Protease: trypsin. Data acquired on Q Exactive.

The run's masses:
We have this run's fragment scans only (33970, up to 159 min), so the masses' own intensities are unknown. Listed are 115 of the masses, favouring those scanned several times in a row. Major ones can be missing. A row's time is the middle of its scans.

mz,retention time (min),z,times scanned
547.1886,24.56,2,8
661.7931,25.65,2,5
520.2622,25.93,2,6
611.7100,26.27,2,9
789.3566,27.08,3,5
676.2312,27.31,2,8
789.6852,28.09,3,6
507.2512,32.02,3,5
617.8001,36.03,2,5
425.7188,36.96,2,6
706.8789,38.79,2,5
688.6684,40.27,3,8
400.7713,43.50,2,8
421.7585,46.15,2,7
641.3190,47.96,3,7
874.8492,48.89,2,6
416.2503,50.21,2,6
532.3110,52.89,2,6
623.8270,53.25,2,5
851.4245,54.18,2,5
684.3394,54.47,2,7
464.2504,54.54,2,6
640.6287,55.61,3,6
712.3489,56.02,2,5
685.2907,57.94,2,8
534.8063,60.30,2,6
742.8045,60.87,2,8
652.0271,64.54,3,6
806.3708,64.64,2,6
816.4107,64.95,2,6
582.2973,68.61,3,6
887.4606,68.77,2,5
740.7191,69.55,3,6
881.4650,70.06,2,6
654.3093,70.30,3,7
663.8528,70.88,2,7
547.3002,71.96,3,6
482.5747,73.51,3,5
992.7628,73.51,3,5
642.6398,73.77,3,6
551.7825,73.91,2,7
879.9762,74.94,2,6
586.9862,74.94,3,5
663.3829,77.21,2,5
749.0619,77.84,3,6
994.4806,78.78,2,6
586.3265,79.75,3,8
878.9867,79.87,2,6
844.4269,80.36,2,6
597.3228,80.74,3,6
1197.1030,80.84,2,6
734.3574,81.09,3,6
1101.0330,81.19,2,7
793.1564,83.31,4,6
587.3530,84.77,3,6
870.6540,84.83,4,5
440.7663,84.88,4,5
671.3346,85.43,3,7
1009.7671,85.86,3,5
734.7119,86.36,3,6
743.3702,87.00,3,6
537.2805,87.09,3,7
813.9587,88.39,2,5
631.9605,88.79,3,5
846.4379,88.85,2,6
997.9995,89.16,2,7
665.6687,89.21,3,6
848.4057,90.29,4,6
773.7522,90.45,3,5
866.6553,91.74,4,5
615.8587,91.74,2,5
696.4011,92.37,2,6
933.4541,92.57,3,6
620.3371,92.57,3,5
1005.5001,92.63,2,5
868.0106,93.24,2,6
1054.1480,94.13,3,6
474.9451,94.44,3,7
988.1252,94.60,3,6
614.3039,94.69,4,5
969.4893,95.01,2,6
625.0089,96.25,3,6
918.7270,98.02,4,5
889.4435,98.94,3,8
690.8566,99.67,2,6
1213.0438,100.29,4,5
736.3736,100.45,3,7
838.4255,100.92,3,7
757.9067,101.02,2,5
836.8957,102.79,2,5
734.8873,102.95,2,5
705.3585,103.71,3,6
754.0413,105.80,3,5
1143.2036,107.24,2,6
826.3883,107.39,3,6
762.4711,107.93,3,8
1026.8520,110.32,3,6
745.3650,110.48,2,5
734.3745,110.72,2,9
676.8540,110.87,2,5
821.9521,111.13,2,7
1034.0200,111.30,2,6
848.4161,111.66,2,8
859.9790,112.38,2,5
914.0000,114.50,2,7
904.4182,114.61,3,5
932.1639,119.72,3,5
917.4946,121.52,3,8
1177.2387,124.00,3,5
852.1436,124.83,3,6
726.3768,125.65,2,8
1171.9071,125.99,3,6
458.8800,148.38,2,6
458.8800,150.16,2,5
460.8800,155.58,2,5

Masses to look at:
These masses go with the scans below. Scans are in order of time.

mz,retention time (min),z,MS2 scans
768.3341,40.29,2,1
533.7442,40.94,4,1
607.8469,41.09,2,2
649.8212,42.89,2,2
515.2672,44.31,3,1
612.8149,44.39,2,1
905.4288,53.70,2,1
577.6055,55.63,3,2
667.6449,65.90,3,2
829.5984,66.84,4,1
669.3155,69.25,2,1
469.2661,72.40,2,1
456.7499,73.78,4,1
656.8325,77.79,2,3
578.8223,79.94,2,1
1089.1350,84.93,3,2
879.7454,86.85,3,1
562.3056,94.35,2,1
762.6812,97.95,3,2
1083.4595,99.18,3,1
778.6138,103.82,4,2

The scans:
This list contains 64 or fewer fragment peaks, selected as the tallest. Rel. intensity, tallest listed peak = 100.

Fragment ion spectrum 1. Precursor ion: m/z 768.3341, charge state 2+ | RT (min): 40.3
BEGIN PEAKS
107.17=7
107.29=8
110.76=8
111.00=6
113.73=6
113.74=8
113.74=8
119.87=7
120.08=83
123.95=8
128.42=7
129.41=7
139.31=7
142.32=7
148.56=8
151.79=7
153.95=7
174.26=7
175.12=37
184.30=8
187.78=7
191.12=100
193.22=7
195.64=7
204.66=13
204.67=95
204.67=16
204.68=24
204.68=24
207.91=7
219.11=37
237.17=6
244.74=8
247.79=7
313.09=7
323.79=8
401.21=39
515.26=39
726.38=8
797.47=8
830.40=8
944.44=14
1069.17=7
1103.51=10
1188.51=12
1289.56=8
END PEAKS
First choice: AFEDENSEVNPER (0.99)
Fragment annotation: 120.08: imm F; 175.12: y1; 191.12: a2; 219.11: b2; 401.21: y3; 515.26: y4; 830.40: y7; 944.44: y8; 1188.51: y10

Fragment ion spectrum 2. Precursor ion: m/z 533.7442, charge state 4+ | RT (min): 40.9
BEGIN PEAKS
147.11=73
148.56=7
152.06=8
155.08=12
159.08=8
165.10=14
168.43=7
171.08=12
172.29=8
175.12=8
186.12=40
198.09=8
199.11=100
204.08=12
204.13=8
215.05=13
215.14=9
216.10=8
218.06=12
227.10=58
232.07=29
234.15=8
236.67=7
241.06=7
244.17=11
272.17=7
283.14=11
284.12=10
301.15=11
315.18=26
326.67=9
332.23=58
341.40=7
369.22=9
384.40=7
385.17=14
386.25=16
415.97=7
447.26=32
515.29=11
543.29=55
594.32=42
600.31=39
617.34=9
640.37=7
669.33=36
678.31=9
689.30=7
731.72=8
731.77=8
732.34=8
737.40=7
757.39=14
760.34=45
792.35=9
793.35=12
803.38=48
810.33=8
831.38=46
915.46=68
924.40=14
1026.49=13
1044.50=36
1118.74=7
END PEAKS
First choice: GTRVEGC[Carbamidomethyl]AC[Carbamidomethyl]PEGTYFDGKK (0.99)
Fragment annotation: 147.11: y1; 159.08: b2; 186.12: int GK; 199.11: int PE-28; 204.08: int C[Carbamidomethyl]A-28; 218.06: int GC[Carbamidomethyl]; 227.10: int PE; 232.07: int C[Carbamidomethyl]A; 284.12: int PEG; 301.15: int DGK; 315.18: b3; 332.23: y3; 385.17: int PEGT; 447.26: y4; 515.29: a5; 543.29: b5; 594.32: y5; 600.31: b6; 732.34: a7; 757.39: y6; 760.34: b7; 803.38: a8; 831.38: b8; 915.46: y8; 1026.49: y9-18; 1044.50: y9

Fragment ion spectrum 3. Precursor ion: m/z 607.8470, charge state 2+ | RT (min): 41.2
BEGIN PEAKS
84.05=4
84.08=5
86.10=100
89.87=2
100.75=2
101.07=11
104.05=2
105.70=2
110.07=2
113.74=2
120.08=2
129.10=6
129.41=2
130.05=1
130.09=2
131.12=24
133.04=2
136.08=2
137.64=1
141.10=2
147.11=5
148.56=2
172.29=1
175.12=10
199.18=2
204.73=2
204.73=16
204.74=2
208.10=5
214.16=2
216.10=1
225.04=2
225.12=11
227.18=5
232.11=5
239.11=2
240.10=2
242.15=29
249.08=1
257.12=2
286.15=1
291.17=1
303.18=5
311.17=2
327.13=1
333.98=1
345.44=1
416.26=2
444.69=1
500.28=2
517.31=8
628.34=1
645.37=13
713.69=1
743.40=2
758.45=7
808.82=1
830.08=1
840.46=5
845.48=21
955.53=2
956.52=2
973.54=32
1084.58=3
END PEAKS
First choice: IQQSIQTLQR (0.99)
Fragment annotation: 84.05: imm Q-17; 86.10: imm L/I; 101.07: imm Q; 175.12: y1; 214.16: a2; 216.10: int QS; 225.12: b2-17; 242.15: b2; 257.12: int QQ; 286.15: y2-17; 303.18: y2; 416.26: y3; 500.28: y4-17; 517.31: y4; 628.34: y5-17; 645.37: y5; 758.45: y6; 845.48: y7; 955.53: y8-18; 956.52: y8-17; 973.54: y8; 1084.58: y9-17

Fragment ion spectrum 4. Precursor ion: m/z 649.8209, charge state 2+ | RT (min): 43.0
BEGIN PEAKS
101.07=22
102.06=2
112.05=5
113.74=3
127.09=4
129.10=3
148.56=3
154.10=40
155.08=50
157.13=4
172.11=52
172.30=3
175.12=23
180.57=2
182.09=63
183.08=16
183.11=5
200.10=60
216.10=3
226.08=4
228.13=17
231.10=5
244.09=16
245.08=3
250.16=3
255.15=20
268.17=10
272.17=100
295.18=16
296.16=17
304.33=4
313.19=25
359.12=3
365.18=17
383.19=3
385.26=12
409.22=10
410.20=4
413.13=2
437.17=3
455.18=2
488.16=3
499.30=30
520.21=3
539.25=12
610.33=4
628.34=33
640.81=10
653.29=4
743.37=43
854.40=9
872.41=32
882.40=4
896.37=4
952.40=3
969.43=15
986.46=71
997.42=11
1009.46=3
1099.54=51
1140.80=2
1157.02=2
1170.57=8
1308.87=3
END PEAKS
First choice: QALNEDENLPR (0.99)
Fragment annotation: 101.07: a1; 102.06: imm E; 172.11: a2; 175.12: y1; 182.09: b2-18; 183.08: b2-17; 200.10: b2; 216.10: int NE-28; 226.08: int NE-18; 228.13: int LN; 244.09: int NE; 245.08: int ED; 255.15: y2-17; 272.17: y2; 295.18: b3-18; 296.16: b3-17; 313.19: b3; 359.12: int NED; 385.26: y3; 409.22: b4-18; 410.20: b4-17; 488.16: int NEDE; 499.30: y4; 539.25: b5-17; 610.33: y5-18; 628.34: y5; 640.81: precursor-18^2+; 653.29: b6-18; 743.37: y6; 854.40: y7-18; 872.41: y7; 896.37: b8-18; 969.43: y8-17; 986.46: y8; 1009.46: b9-18; 1099.54: y9; 1170.57: y10

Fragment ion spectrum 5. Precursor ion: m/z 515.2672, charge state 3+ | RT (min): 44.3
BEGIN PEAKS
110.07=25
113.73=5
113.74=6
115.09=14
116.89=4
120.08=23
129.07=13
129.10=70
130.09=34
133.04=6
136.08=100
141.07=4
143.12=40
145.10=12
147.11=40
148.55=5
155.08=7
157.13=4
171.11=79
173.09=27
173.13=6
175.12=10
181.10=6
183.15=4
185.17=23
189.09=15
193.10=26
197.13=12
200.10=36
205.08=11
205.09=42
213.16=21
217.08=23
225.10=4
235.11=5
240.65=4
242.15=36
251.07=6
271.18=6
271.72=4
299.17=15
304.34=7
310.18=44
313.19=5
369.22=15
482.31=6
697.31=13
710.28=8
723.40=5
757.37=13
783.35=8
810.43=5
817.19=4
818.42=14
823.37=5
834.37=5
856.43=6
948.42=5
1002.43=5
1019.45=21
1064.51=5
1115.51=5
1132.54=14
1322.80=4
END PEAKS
First choice: LGAAVLANHSANDYK (0.99)
Fragment annotation: 110.07: imm H; 129.07: int GA; 129.10: y1-18; 130.09: y1-17; 136.08: imm Y; 143.12: a2; 147.11: y1; 171.11: b2; 185.17: int VL-28; 200.10: int GAA; 213.16: int VL; 225.10: int HS; 242.15: b3; 299.17: int LAN; 310.18: y2; 313.19: b4; 697.31: y6; 834.37: y7; 948.42: y8; 1002.43: y9-17; 1019.45: y9; 1115.51: y10-17; 1132.54: y10

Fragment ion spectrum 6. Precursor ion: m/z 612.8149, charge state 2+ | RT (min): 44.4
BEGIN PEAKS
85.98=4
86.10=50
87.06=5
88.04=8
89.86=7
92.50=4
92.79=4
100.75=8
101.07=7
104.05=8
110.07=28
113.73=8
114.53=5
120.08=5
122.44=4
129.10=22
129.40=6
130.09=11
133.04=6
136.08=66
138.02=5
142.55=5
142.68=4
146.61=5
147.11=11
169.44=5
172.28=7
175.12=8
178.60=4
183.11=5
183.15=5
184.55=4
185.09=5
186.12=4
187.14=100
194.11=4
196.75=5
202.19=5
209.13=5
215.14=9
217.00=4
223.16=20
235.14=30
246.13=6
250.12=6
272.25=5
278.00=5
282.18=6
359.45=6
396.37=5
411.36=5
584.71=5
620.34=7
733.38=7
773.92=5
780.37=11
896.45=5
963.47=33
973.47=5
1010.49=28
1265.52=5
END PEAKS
First choice: none found

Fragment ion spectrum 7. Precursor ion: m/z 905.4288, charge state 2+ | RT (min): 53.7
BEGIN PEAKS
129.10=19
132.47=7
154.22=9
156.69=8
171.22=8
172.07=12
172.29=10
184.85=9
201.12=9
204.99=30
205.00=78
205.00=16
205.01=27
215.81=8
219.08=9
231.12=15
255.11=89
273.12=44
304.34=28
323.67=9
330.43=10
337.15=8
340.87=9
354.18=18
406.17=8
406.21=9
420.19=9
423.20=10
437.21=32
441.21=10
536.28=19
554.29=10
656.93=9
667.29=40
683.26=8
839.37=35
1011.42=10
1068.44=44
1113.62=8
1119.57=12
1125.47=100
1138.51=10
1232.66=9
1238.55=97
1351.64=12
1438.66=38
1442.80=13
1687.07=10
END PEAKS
First choice: NGTVSIIGGGDTATC[Carbamidomethyl]C[Carbamidomethyl]VK (0.99)
Fragment annotation: 129.10: y1-18; 172.07: b2; 201.12: int TV; 255.11: b3-18; 273.12: b3; 354.18: b4-18; 406.21: y3; 441.21: b5-18; 554.29: b6-18; 667.29: y5; 839.37: y7; 1011.42: y9; 1068.44: y10; 1125.47: y11; 1238.55: y12; 1351.64: y13; 1438.66: y14

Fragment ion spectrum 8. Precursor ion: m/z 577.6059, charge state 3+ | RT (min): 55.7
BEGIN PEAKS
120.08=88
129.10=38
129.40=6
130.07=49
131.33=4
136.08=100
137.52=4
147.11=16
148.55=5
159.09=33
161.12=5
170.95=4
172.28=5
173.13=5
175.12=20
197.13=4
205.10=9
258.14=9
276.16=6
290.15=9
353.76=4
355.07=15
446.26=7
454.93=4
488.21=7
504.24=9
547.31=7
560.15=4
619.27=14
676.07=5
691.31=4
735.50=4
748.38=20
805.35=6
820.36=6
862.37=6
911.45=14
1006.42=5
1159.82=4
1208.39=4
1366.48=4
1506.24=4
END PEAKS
First choice: KFDNWEYSNTGIEK (0.99)
Fragment annotation: 120.08: imm F; 129.10: y1-18; 136.08: imm Y; 147.11: y1; 159.09: imm W; 258.14: y2-18; 276.16: y2; 446.26: y4; 488.21: b4-17; 547.31: y5; 691.31: b5; 748.38: y7; 820.36: b6; 911.45: y8

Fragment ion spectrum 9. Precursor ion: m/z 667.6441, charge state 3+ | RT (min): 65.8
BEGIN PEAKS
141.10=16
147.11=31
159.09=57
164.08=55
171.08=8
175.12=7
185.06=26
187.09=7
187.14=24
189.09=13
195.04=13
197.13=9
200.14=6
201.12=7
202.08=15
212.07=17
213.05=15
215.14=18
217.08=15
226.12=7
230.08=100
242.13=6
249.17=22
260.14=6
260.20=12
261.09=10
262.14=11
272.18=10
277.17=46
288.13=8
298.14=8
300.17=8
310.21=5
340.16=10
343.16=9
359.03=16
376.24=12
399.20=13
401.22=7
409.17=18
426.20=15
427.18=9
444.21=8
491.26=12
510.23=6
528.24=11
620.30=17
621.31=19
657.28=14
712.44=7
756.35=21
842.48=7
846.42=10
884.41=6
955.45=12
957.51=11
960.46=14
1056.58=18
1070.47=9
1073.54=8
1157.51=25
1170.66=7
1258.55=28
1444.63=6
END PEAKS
First choice: not identified

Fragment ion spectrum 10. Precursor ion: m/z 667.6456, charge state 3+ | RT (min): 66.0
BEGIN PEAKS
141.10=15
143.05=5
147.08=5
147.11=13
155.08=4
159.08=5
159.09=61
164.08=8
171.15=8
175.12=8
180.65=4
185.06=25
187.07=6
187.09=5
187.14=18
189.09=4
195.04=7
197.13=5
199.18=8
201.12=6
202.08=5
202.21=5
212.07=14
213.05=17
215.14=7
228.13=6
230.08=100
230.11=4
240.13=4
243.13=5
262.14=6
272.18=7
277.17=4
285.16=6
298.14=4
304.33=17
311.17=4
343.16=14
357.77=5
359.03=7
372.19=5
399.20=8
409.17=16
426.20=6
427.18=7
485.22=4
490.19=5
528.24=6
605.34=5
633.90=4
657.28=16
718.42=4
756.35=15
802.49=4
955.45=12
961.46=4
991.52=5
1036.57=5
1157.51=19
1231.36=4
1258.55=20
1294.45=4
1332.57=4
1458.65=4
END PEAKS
First choice: no reliable match

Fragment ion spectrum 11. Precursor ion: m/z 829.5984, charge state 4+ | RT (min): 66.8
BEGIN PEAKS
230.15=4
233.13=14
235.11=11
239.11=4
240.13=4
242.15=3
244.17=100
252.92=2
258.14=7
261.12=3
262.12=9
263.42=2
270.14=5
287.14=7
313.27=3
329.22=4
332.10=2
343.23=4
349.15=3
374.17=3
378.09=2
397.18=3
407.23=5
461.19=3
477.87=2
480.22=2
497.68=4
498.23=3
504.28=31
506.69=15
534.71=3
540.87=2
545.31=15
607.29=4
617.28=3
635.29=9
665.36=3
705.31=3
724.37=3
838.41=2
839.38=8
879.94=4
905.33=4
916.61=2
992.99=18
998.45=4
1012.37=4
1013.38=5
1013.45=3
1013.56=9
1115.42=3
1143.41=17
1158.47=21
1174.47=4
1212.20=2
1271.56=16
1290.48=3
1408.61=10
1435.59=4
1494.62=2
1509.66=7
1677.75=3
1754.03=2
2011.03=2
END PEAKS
First choice: SATHTHC[Carbamidomethyl]C[Carbamidomethyl]GMFSFNPATHLC[Carbamidomethyl]C[Carbamidomethyl]NGYPYPK (0.99)
Fragment annotation: 233.13: int YP-28; 235.11: int FS; 239.11: int TH; 244.17: y2; 261.12: int YP; 262.12: int FN; 270.14: int PAT; 332.10: int C[Carbamidomethyl]NG; 349.15: int SFN; 378.09: int C[Carbamidomethyl]C[Carbamidomethyl]G; 397.18: b4; 407.23: y3; 480.22: b5-18; 497.68: b9-18^2+; 498.23: b5; 504.28: y4; 506.69: b9^2+; 607.29: a6; 617.28: b6-18; 635.29: b6; 724.37: y6; 838.41: y7; 839.38: y14^2+; 998.45: y8; 1012.37: b9; 1013.38: b9 isotope; 1013.45: y17^2+; 1115.42: a10; 1143.41: b10; 1158.47: y9; 1271.56: y10; 1290.48: b11; 1408.61: y11; 1509.66: y12; 1677.75: y14

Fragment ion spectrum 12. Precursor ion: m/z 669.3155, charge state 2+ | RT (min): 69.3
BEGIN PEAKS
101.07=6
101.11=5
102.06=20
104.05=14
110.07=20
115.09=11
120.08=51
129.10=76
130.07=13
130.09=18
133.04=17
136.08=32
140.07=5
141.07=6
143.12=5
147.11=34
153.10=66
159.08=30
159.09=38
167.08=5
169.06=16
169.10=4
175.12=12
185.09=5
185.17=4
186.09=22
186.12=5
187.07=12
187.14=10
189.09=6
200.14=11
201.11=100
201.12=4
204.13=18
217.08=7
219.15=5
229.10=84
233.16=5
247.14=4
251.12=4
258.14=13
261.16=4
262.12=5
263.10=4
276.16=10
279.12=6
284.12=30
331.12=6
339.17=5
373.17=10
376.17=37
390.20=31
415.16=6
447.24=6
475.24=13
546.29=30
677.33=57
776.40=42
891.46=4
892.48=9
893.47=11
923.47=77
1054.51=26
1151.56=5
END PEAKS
First choice: DAPMFVMGVNEK (0.99)
Fragment annotation: 101.11: imm K; 102.06: imm E; 104.05: imm M; 120.08: imm F; 129.10: y1-18; 130.09: y1-17; 147.11: y1; 159.08: a2; 169.06: b2-18; 169.10: int AP; 187.07: b2; 201.11: int PM-28; 219.15: int FV-28; 229.10: int PM; 247.14: int FV; 251.12: int MF-28; 258.14: y2-18; 276.16: y2; 279.12: int MF; 284.12: b3; 339.17: y6^2+; 373.17: y3-17; 376.17: int PMF; 390.20: y3; 415.16: b4; 475.24: int PMFV; 546.29: y5; 677.33: y6; 776.40: y7; 923.47: y8; 1054.51: y9; 1151.56: y10

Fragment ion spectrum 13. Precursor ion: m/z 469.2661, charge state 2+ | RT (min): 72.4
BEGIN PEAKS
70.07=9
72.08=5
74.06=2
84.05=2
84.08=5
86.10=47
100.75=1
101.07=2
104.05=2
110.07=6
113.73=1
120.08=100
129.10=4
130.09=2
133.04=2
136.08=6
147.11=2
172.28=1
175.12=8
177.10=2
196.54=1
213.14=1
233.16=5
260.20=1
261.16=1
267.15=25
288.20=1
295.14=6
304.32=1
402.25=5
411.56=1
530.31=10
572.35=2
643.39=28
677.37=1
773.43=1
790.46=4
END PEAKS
First choice: FFLQNLR (0.99)
Fragment annotation: 84.05: imm Q-17; 86.10: imm L/I; 101.07: imm Q; 120.08: imm F; 175.12: y1; 233.16: int FL-28; 261.16: int FL; 267.15: a2; 288.20: y2; 295.14: b2; 402.25: y3; 530.31: y4; 643.39: y5; 773.43: y6-17; 790.46: y6

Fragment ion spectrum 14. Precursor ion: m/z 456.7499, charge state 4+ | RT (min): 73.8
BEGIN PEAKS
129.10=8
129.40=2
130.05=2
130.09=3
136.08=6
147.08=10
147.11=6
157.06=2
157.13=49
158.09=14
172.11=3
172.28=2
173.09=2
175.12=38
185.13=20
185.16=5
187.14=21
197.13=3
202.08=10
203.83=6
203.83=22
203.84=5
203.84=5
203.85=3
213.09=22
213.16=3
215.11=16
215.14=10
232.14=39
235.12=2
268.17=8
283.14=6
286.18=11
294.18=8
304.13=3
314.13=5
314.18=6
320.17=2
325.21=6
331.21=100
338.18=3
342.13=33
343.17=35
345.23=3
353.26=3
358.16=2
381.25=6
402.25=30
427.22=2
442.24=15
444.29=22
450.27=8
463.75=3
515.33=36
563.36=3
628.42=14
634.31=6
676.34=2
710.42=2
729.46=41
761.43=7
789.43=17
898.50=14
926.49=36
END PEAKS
First choice: RADVFSIHPDELIVGR (0.99)
Fragment annotation: 158.09: y1-17; 175.12: y1; 185.16: int IV-28; 213.09: int PD; 213.16: int IV; 215.11: y2-17; 232.14: y2; 235.12: int HP; 314.18: y3-17; 320.17: int SIH-18; 331.21: y3; 338.18: int SIH; 342.13: int PDE; 343.17: b3; 358.16: int DEL; 442.24: b4; 444.29: y4; 463.75: b8^2+; 634.31: b11^2+; 676.34: b6; 761.43: a7; 789.43: b7; 898.50: y8; 926.49: b8
Probably mixed in: AITILGLGR, 2+, precursor 457.30. Ions: 185.13: b2; 286.18: b3; 345.23: y3; 402.25: y4; 515.33: y5; 628.42: y6; 729.46: y7

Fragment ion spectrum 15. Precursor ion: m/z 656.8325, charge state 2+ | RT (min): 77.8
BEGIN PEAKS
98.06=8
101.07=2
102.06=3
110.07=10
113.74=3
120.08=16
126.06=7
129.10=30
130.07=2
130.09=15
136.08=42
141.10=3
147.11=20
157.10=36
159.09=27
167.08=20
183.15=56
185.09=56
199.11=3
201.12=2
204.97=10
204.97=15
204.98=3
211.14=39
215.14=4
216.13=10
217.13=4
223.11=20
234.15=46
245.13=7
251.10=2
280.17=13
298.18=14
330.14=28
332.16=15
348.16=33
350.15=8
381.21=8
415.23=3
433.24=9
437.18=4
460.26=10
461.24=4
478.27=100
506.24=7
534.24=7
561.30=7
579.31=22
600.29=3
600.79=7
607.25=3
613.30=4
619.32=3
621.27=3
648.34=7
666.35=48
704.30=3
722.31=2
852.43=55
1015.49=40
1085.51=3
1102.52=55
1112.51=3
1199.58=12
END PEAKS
First choice: LPSYWSTPFSK (0.99)
Fragment annotation: 120.08: imm F; 129.10: y1-18; 130.09: y1-17; 136.08: imm Y; 147.11: y1; 157.10: int PS-28; 159.09: imm W; 167.08: int PS-18; 183.15: a2; 185.09: int PS; 199.11: int TP; 211.14: b2; 216.13: y2-18; 217.13: int PF-28; 223.11: int SY-28; 234.15: y2; 245.13: int PF; 251.10: int SY; 280.17: b3-18; 298.18: b3; 330.14: int PSY-18; 332.16: int PFS; 348.16: int PSY; 350.15: int YW; 381.21: y3; 433.24: a4; 437.18: int SYW; 460.26: y4-18; 461.24: b4; 478.27: y4; 534.24: int PSYW; 561.30: y5-18; 579.31: y5; 600.29: y10^2+; 621.27: int PSYWS; 648.34: y6-18; 666.35: y6; 722.31: int PSYWST; 852.43: y7; 1015.49: y8; 1102.52: y9; 1199.58: y10

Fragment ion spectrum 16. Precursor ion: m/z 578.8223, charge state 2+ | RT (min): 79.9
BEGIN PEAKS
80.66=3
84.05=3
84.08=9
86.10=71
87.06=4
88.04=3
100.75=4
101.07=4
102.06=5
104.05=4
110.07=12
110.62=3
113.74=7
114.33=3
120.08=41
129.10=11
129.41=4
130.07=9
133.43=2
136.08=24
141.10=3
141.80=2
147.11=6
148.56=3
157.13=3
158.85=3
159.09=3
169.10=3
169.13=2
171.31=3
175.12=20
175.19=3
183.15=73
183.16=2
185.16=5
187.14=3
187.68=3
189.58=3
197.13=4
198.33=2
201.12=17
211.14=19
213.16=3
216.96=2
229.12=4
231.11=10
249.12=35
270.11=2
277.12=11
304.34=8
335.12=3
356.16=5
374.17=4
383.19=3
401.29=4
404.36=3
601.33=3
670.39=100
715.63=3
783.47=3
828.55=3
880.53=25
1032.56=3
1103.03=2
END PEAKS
First choice: EFPIPGDIIR (0.95)
Fragment annotation: 84.05: imm E-18; 86.10: imm L/I; 88.04: imm D; 102.06: a1; 120.08: imm F; 175.12: y1; 183.15: int PI-28; 201.12: int DI-28; 211.14: int PI; 229.12: int DI; 249.12: a2; 270.11: int PGD; 277.12: b2; 356.16: b3-18; 374.17: b3; 383.19: int IPGD; 401.29: y3; 670.39: y6; 783.47: y7; 880.53: y8

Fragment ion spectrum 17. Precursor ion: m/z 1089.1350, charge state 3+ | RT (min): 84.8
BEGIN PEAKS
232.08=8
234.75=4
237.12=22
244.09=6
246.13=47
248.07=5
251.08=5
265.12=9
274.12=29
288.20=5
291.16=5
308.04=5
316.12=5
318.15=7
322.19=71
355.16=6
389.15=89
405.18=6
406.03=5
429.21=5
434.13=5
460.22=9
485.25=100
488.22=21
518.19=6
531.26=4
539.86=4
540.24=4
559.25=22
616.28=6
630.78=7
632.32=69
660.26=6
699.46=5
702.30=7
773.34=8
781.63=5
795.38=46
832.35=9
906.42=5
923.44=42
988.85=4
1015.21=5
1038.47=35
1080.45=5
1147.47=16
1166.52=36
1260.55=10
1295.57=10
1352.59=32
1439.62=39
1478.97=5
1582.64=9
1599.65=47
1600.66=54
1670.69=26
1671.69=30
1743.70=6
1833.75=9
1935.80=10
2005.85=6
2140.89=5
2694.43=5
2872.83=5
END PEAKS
First choice: C[Carbamidomethyl]LDVAGSEGSGNIATYAC[Carbamidomethyl]SGEQDQYFYFR (0.99)
Fragment annotation: 232.08: int AC[Carbamidomethyl]; 237.12: int TY-28; 244.09: int QD; 246.13: a2; 248.07: int C[Carbamidomethyl]S; 265.12: int TY; 274.12: b2; 316.12: int GSGN; 322.19: y2; 389.15: b3; 434.13: int C[Carbamidomethyl]SGE; 460.22: a4; 485.25: y3; 488.22: b4; 531.26: a5; 559.25: b5; 616.28: b6; 632.32: y4; 795.38: y5; 832.35: b8; 906.42: y6-17; 923.44: y6; 1038.47: y7; 1147.47: b12; 1166.52: y8; 1260.55: b13; 1295.57: y9; 1352.59: y10; 1439.62: y11; 1582.64: y12-17; 1599.65: y12; 1600.66: y12 isotope; 1670.69: y13; 1671.69: y13 isotope; 1833.75: y14; 2005.85: y16

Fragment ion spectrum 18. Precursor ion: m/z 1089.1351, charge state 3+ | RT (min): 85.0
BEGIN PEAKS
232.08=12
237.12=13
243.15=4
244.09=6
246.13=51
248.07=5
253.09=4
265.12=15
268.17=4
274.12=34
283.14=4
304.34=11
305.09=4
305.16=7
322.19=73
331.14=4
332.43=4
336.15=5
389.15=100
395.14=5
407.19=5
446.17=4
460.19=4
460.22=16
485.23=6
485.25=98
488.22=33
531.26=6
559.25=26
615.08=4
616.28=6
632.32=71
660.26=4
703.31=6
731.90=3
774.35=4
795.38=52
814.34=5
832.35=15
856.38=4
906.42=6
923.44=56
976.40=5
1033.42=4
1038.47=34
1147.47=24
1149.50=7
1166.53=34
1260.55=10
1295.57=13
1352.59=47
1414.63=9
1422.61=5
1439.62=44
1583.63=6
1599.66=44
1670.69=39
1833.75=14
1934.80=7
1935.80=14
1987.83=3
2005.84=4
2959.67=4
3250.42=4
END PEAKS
Same precursor as scan 17 and at about the same time. Recurring here: that scan's y8, y9, y10, y11, y12, y13, y14 and y16.
First choice: C[Carbamidomethyl]LDVAGSEGSGNIATYAC[Carbamidomethyl]SGEQDQYFYFR (0.99)
Fragment annotation: 232.08: int AC[Carbamidomethyl]; 237.12: int TY-28; 244.09: int QD; 246.13: a2; 248.07: int C[Carbamidomethyl]S; 265.12: int TY; 274.12: b2; 305.09: int C[Carbamidomethyl]SG; 305.16: y2-17; 322.19: y2; 336.15: int ATY; 389.15: b3; 395.14: int YAC[Carbamidomethyl]; 407.19: int ATYA; 460.22: a4; 485.25: y3; 488.22: b4; 531.26: a5; 559.25: b5; 616.28: b6; 632.32: y4; 703.31: b7; 795.38: y5; 814.34: b8-18; 832.35: b8; 906.42: y6-17; 923.44: y6; 976.40: b10; 1033.42: b11; 1038.47: y7; 1147.47: b12; 1149.50: y8-17; 1166.53: y8; 1260.55: b13; 1295.57: y9; 1352.59: y10; 1414.63: b15-18; 1422.61: y11-17; 1439.62: y11; 1599.66: y12; 1670.69: y13; 1833.75: y14; 1934.80: y15; 1935.80: y15 isotope; 1987.83: y16-18; 2005.84: y16

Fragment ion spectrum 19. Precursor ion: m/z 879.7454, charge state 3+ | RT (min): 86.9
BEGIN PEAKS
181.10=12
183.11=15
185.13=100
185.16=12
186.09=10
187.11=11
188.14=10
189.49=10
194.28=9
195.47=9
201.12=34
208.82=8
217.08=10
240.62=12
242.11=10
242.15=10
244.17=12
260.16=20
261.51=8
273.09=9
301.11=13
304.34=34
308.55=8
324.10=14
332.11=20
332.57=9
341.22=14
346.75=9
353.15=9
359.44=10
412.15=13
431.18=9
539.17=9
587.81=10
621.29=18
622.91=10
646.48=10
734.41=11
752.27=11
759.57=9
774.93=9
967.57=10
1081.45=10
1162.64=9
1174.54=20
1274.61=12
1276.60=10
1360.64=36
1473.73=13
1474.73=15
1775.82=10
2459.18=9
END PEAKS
First choice: ALLDYC[Carbamidomethyl]QDNALSVDTSHIMDEVK (0.60) or another sequence or form (0.40)
Fragment annotation: 185.13: b2; 301.11: int DNA; 621.29: y5; 1174.54: y10; 1360.64: y12; 1473.73: y13; 1474.73: y13 isotope

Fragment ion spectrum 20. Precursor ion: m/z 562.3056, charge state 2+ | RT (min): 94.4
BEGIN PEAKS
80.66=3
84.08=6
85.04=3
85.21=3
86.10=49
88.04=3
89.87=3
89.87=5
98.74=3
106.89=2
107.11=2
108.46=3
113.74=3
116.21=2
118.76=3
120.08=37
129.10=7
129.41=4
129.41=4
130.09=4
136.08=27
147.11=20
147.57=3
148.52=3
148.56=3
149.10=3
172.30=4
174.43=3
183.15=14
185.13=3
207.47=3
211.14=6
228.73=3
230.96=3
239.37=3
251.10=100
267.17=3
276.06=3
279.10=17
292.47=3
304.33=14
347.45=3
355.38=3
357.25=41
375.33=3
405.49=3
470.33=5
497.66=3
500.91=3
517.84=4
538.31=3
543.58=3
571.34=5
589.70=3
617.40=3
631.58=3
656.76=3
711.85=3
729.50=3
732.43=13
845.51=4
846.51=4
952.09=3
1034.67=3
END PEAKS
First choice: DYLDFLPIK (0.99)
Fragment annotation: 84.08: imm K-17; 86.10: imm L/I; 88.04: a1; 120.08: imm F; 129.10: y1-18; 130.09: y1-17; 136.08: imm Y; 147.11: y1; 183.15: int LP-28; 211.14: int LP; 251.10: a2; 279.10: b2; 357.25: y3; 470.33: y4; 617.40: y5; 732.43: y6; 845.51: y7; 846.51: y7 isotope

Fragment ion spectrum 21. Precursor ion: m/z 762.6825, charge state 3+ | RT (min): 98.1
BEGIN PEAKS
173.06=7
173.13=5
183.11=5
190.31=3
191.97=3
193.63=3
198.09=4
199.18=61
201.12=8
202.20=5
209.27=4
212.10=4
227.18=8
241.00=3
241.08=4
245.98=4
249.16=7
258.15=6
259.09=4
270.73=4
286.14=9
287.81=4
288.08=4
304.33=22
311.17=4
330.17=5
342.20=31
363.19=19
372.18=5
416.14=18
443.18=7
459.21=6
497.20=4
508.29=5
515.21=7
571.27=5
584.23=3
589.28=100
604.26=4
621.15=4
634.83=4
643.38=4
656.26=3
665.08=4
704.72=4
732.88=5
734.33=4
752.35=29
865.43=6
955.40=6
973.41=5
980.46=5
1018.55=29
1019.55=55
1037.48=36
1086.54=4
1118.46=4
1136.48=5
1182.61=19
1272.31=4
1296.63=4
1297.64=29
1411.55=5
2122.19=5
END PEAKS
First choice: DGDGAVSLEEYLGDLYPESEK (0.99)
Fragment annotation: 173.06: b2; 173.13: int SL-28; 183.11: int SL-18; 201.12: int SL; 241.08: int EE-18; 258.15: y2-18; 259.09: int EE; 286.14: y5-18^2+; 288.08: b3; 330.17: int SLE; 363.19: y3; 372.18: int LEE; 416.14: b5; 443.18: int PESE; 459.21: int SLEE; 497.20: b6-18; 515.21: b6; 571.27: y5-18; 584.23: b7-18; 589.28: y5; 734.33: y6-18; 752.35: y6; 865.43: y7; 955.40: b10-18; 973.41: b10; 980.46: y8; 1037.48: y9; 1118.46: b11-18; 1136.48: b11

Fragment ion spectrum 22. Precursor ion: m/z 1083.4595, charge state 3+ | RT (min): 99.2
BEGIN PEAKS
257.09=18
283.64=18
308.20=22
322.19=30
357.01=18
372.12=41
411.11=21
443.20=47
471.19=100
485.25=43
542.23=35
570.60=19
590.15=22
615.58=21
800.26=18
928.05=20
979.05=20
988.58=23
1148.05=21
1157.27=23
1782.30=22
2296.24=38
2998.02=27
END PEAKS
First choice: C[Pyro-carbamidomethyl]LDVAGSEGSGNIATYAC[Carbamidomethyl]SGEQDQYFYFR (0.40) or another sequence or form (0.60)
Fragment annotation: 257.09: b2; 322.19: y2; 372.12: b3; 443.20: a4; 471.19: b4; 485.25: y3; 542.23: b5

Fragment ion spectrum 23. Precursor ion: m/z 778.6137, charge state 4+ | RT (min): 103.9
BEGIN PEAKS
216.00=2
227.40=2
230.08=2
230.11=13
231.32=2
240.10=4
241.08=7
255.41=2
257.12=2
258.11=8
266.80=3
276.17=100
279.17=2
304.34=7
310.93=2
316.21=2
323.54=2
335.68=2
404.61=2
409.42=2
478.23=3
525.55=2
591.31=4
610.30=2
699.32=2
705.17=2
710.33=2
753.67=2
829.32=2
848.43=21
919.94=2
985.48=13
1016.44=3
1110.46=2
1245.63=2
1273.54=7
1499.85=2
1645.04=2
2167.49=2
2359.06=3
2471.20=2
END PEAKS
First choice: QEYNDNLRQEFAQAANSFHAWLSDTR (0.90)
Fragment annotation: 230.08: int ND; 230.11: a2; 240.10: b2-18; 241.08: b2-17; 257.12: int AAN; 258.11: b2; 276.17: y2; 478.23: y4; 591.31: y5; 610.30: y10^2+; 848.43: y7; 985.48: y8; 1016.44: b8-17; 1273.54: b10-17

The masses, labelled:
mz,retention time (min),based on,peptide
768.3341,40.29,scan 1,AFEDENSEVNPER
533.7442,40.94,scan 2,GTRVEGC[Carbamidomethyl]AC[Carbamidomethyl]PEGTYFDGKK
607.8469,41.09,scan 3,IQQSIQTLQR
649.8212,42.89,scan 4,QALNEDENLPR
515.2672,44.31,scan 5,LGAAVLANHSANDYK
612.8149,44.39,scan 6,not assigned
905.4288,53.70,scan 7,NGTVSIIGGGDTATC[Carbamidomethyl]C[Carbamidomethyl]VK
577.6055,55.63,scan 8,KFDNWEYSNTGIEK
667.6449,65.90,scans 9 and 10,not assigned
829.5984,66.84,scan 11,SATHTHC[Carbamidomethyl]C[Carbamidomethyl]GMFSFNPATHLC[Carbamidomethyl]C[Carbamidomethyl]NGYPYPK
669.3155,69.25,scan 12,DAPMFVMGVNEK
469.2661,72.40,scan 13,FFLQNLR
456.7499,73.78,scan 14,RADVFSIHPDELIVGR
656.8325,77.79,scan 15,LPSYWSTPFSK
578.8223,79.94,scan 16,EFPIPGDIIR
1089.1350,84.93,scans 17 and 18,C[Carbamidomethyl]LDVAGSEGSGNIATYAC[Carbamidomethyl]SGEQDQYFYFR
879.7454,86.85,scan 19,ALLDYC[Carbamidomethyl]QDNALSVDTSHIMDEVK (uncertain)
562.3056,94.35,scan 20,DYLDFLPIK
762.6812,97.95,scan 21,DGDGAVSLEEYLGDLYPESEK
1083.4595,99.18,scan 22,C[Pyro-carbamidomethyl]LDVAGSEGSGNIATYAC[Carbamidomethyl]SGEQDQYFYFR (only a guess)
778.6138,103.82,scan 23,QEYNDNLRQEFAQAANSFHAWLSDTR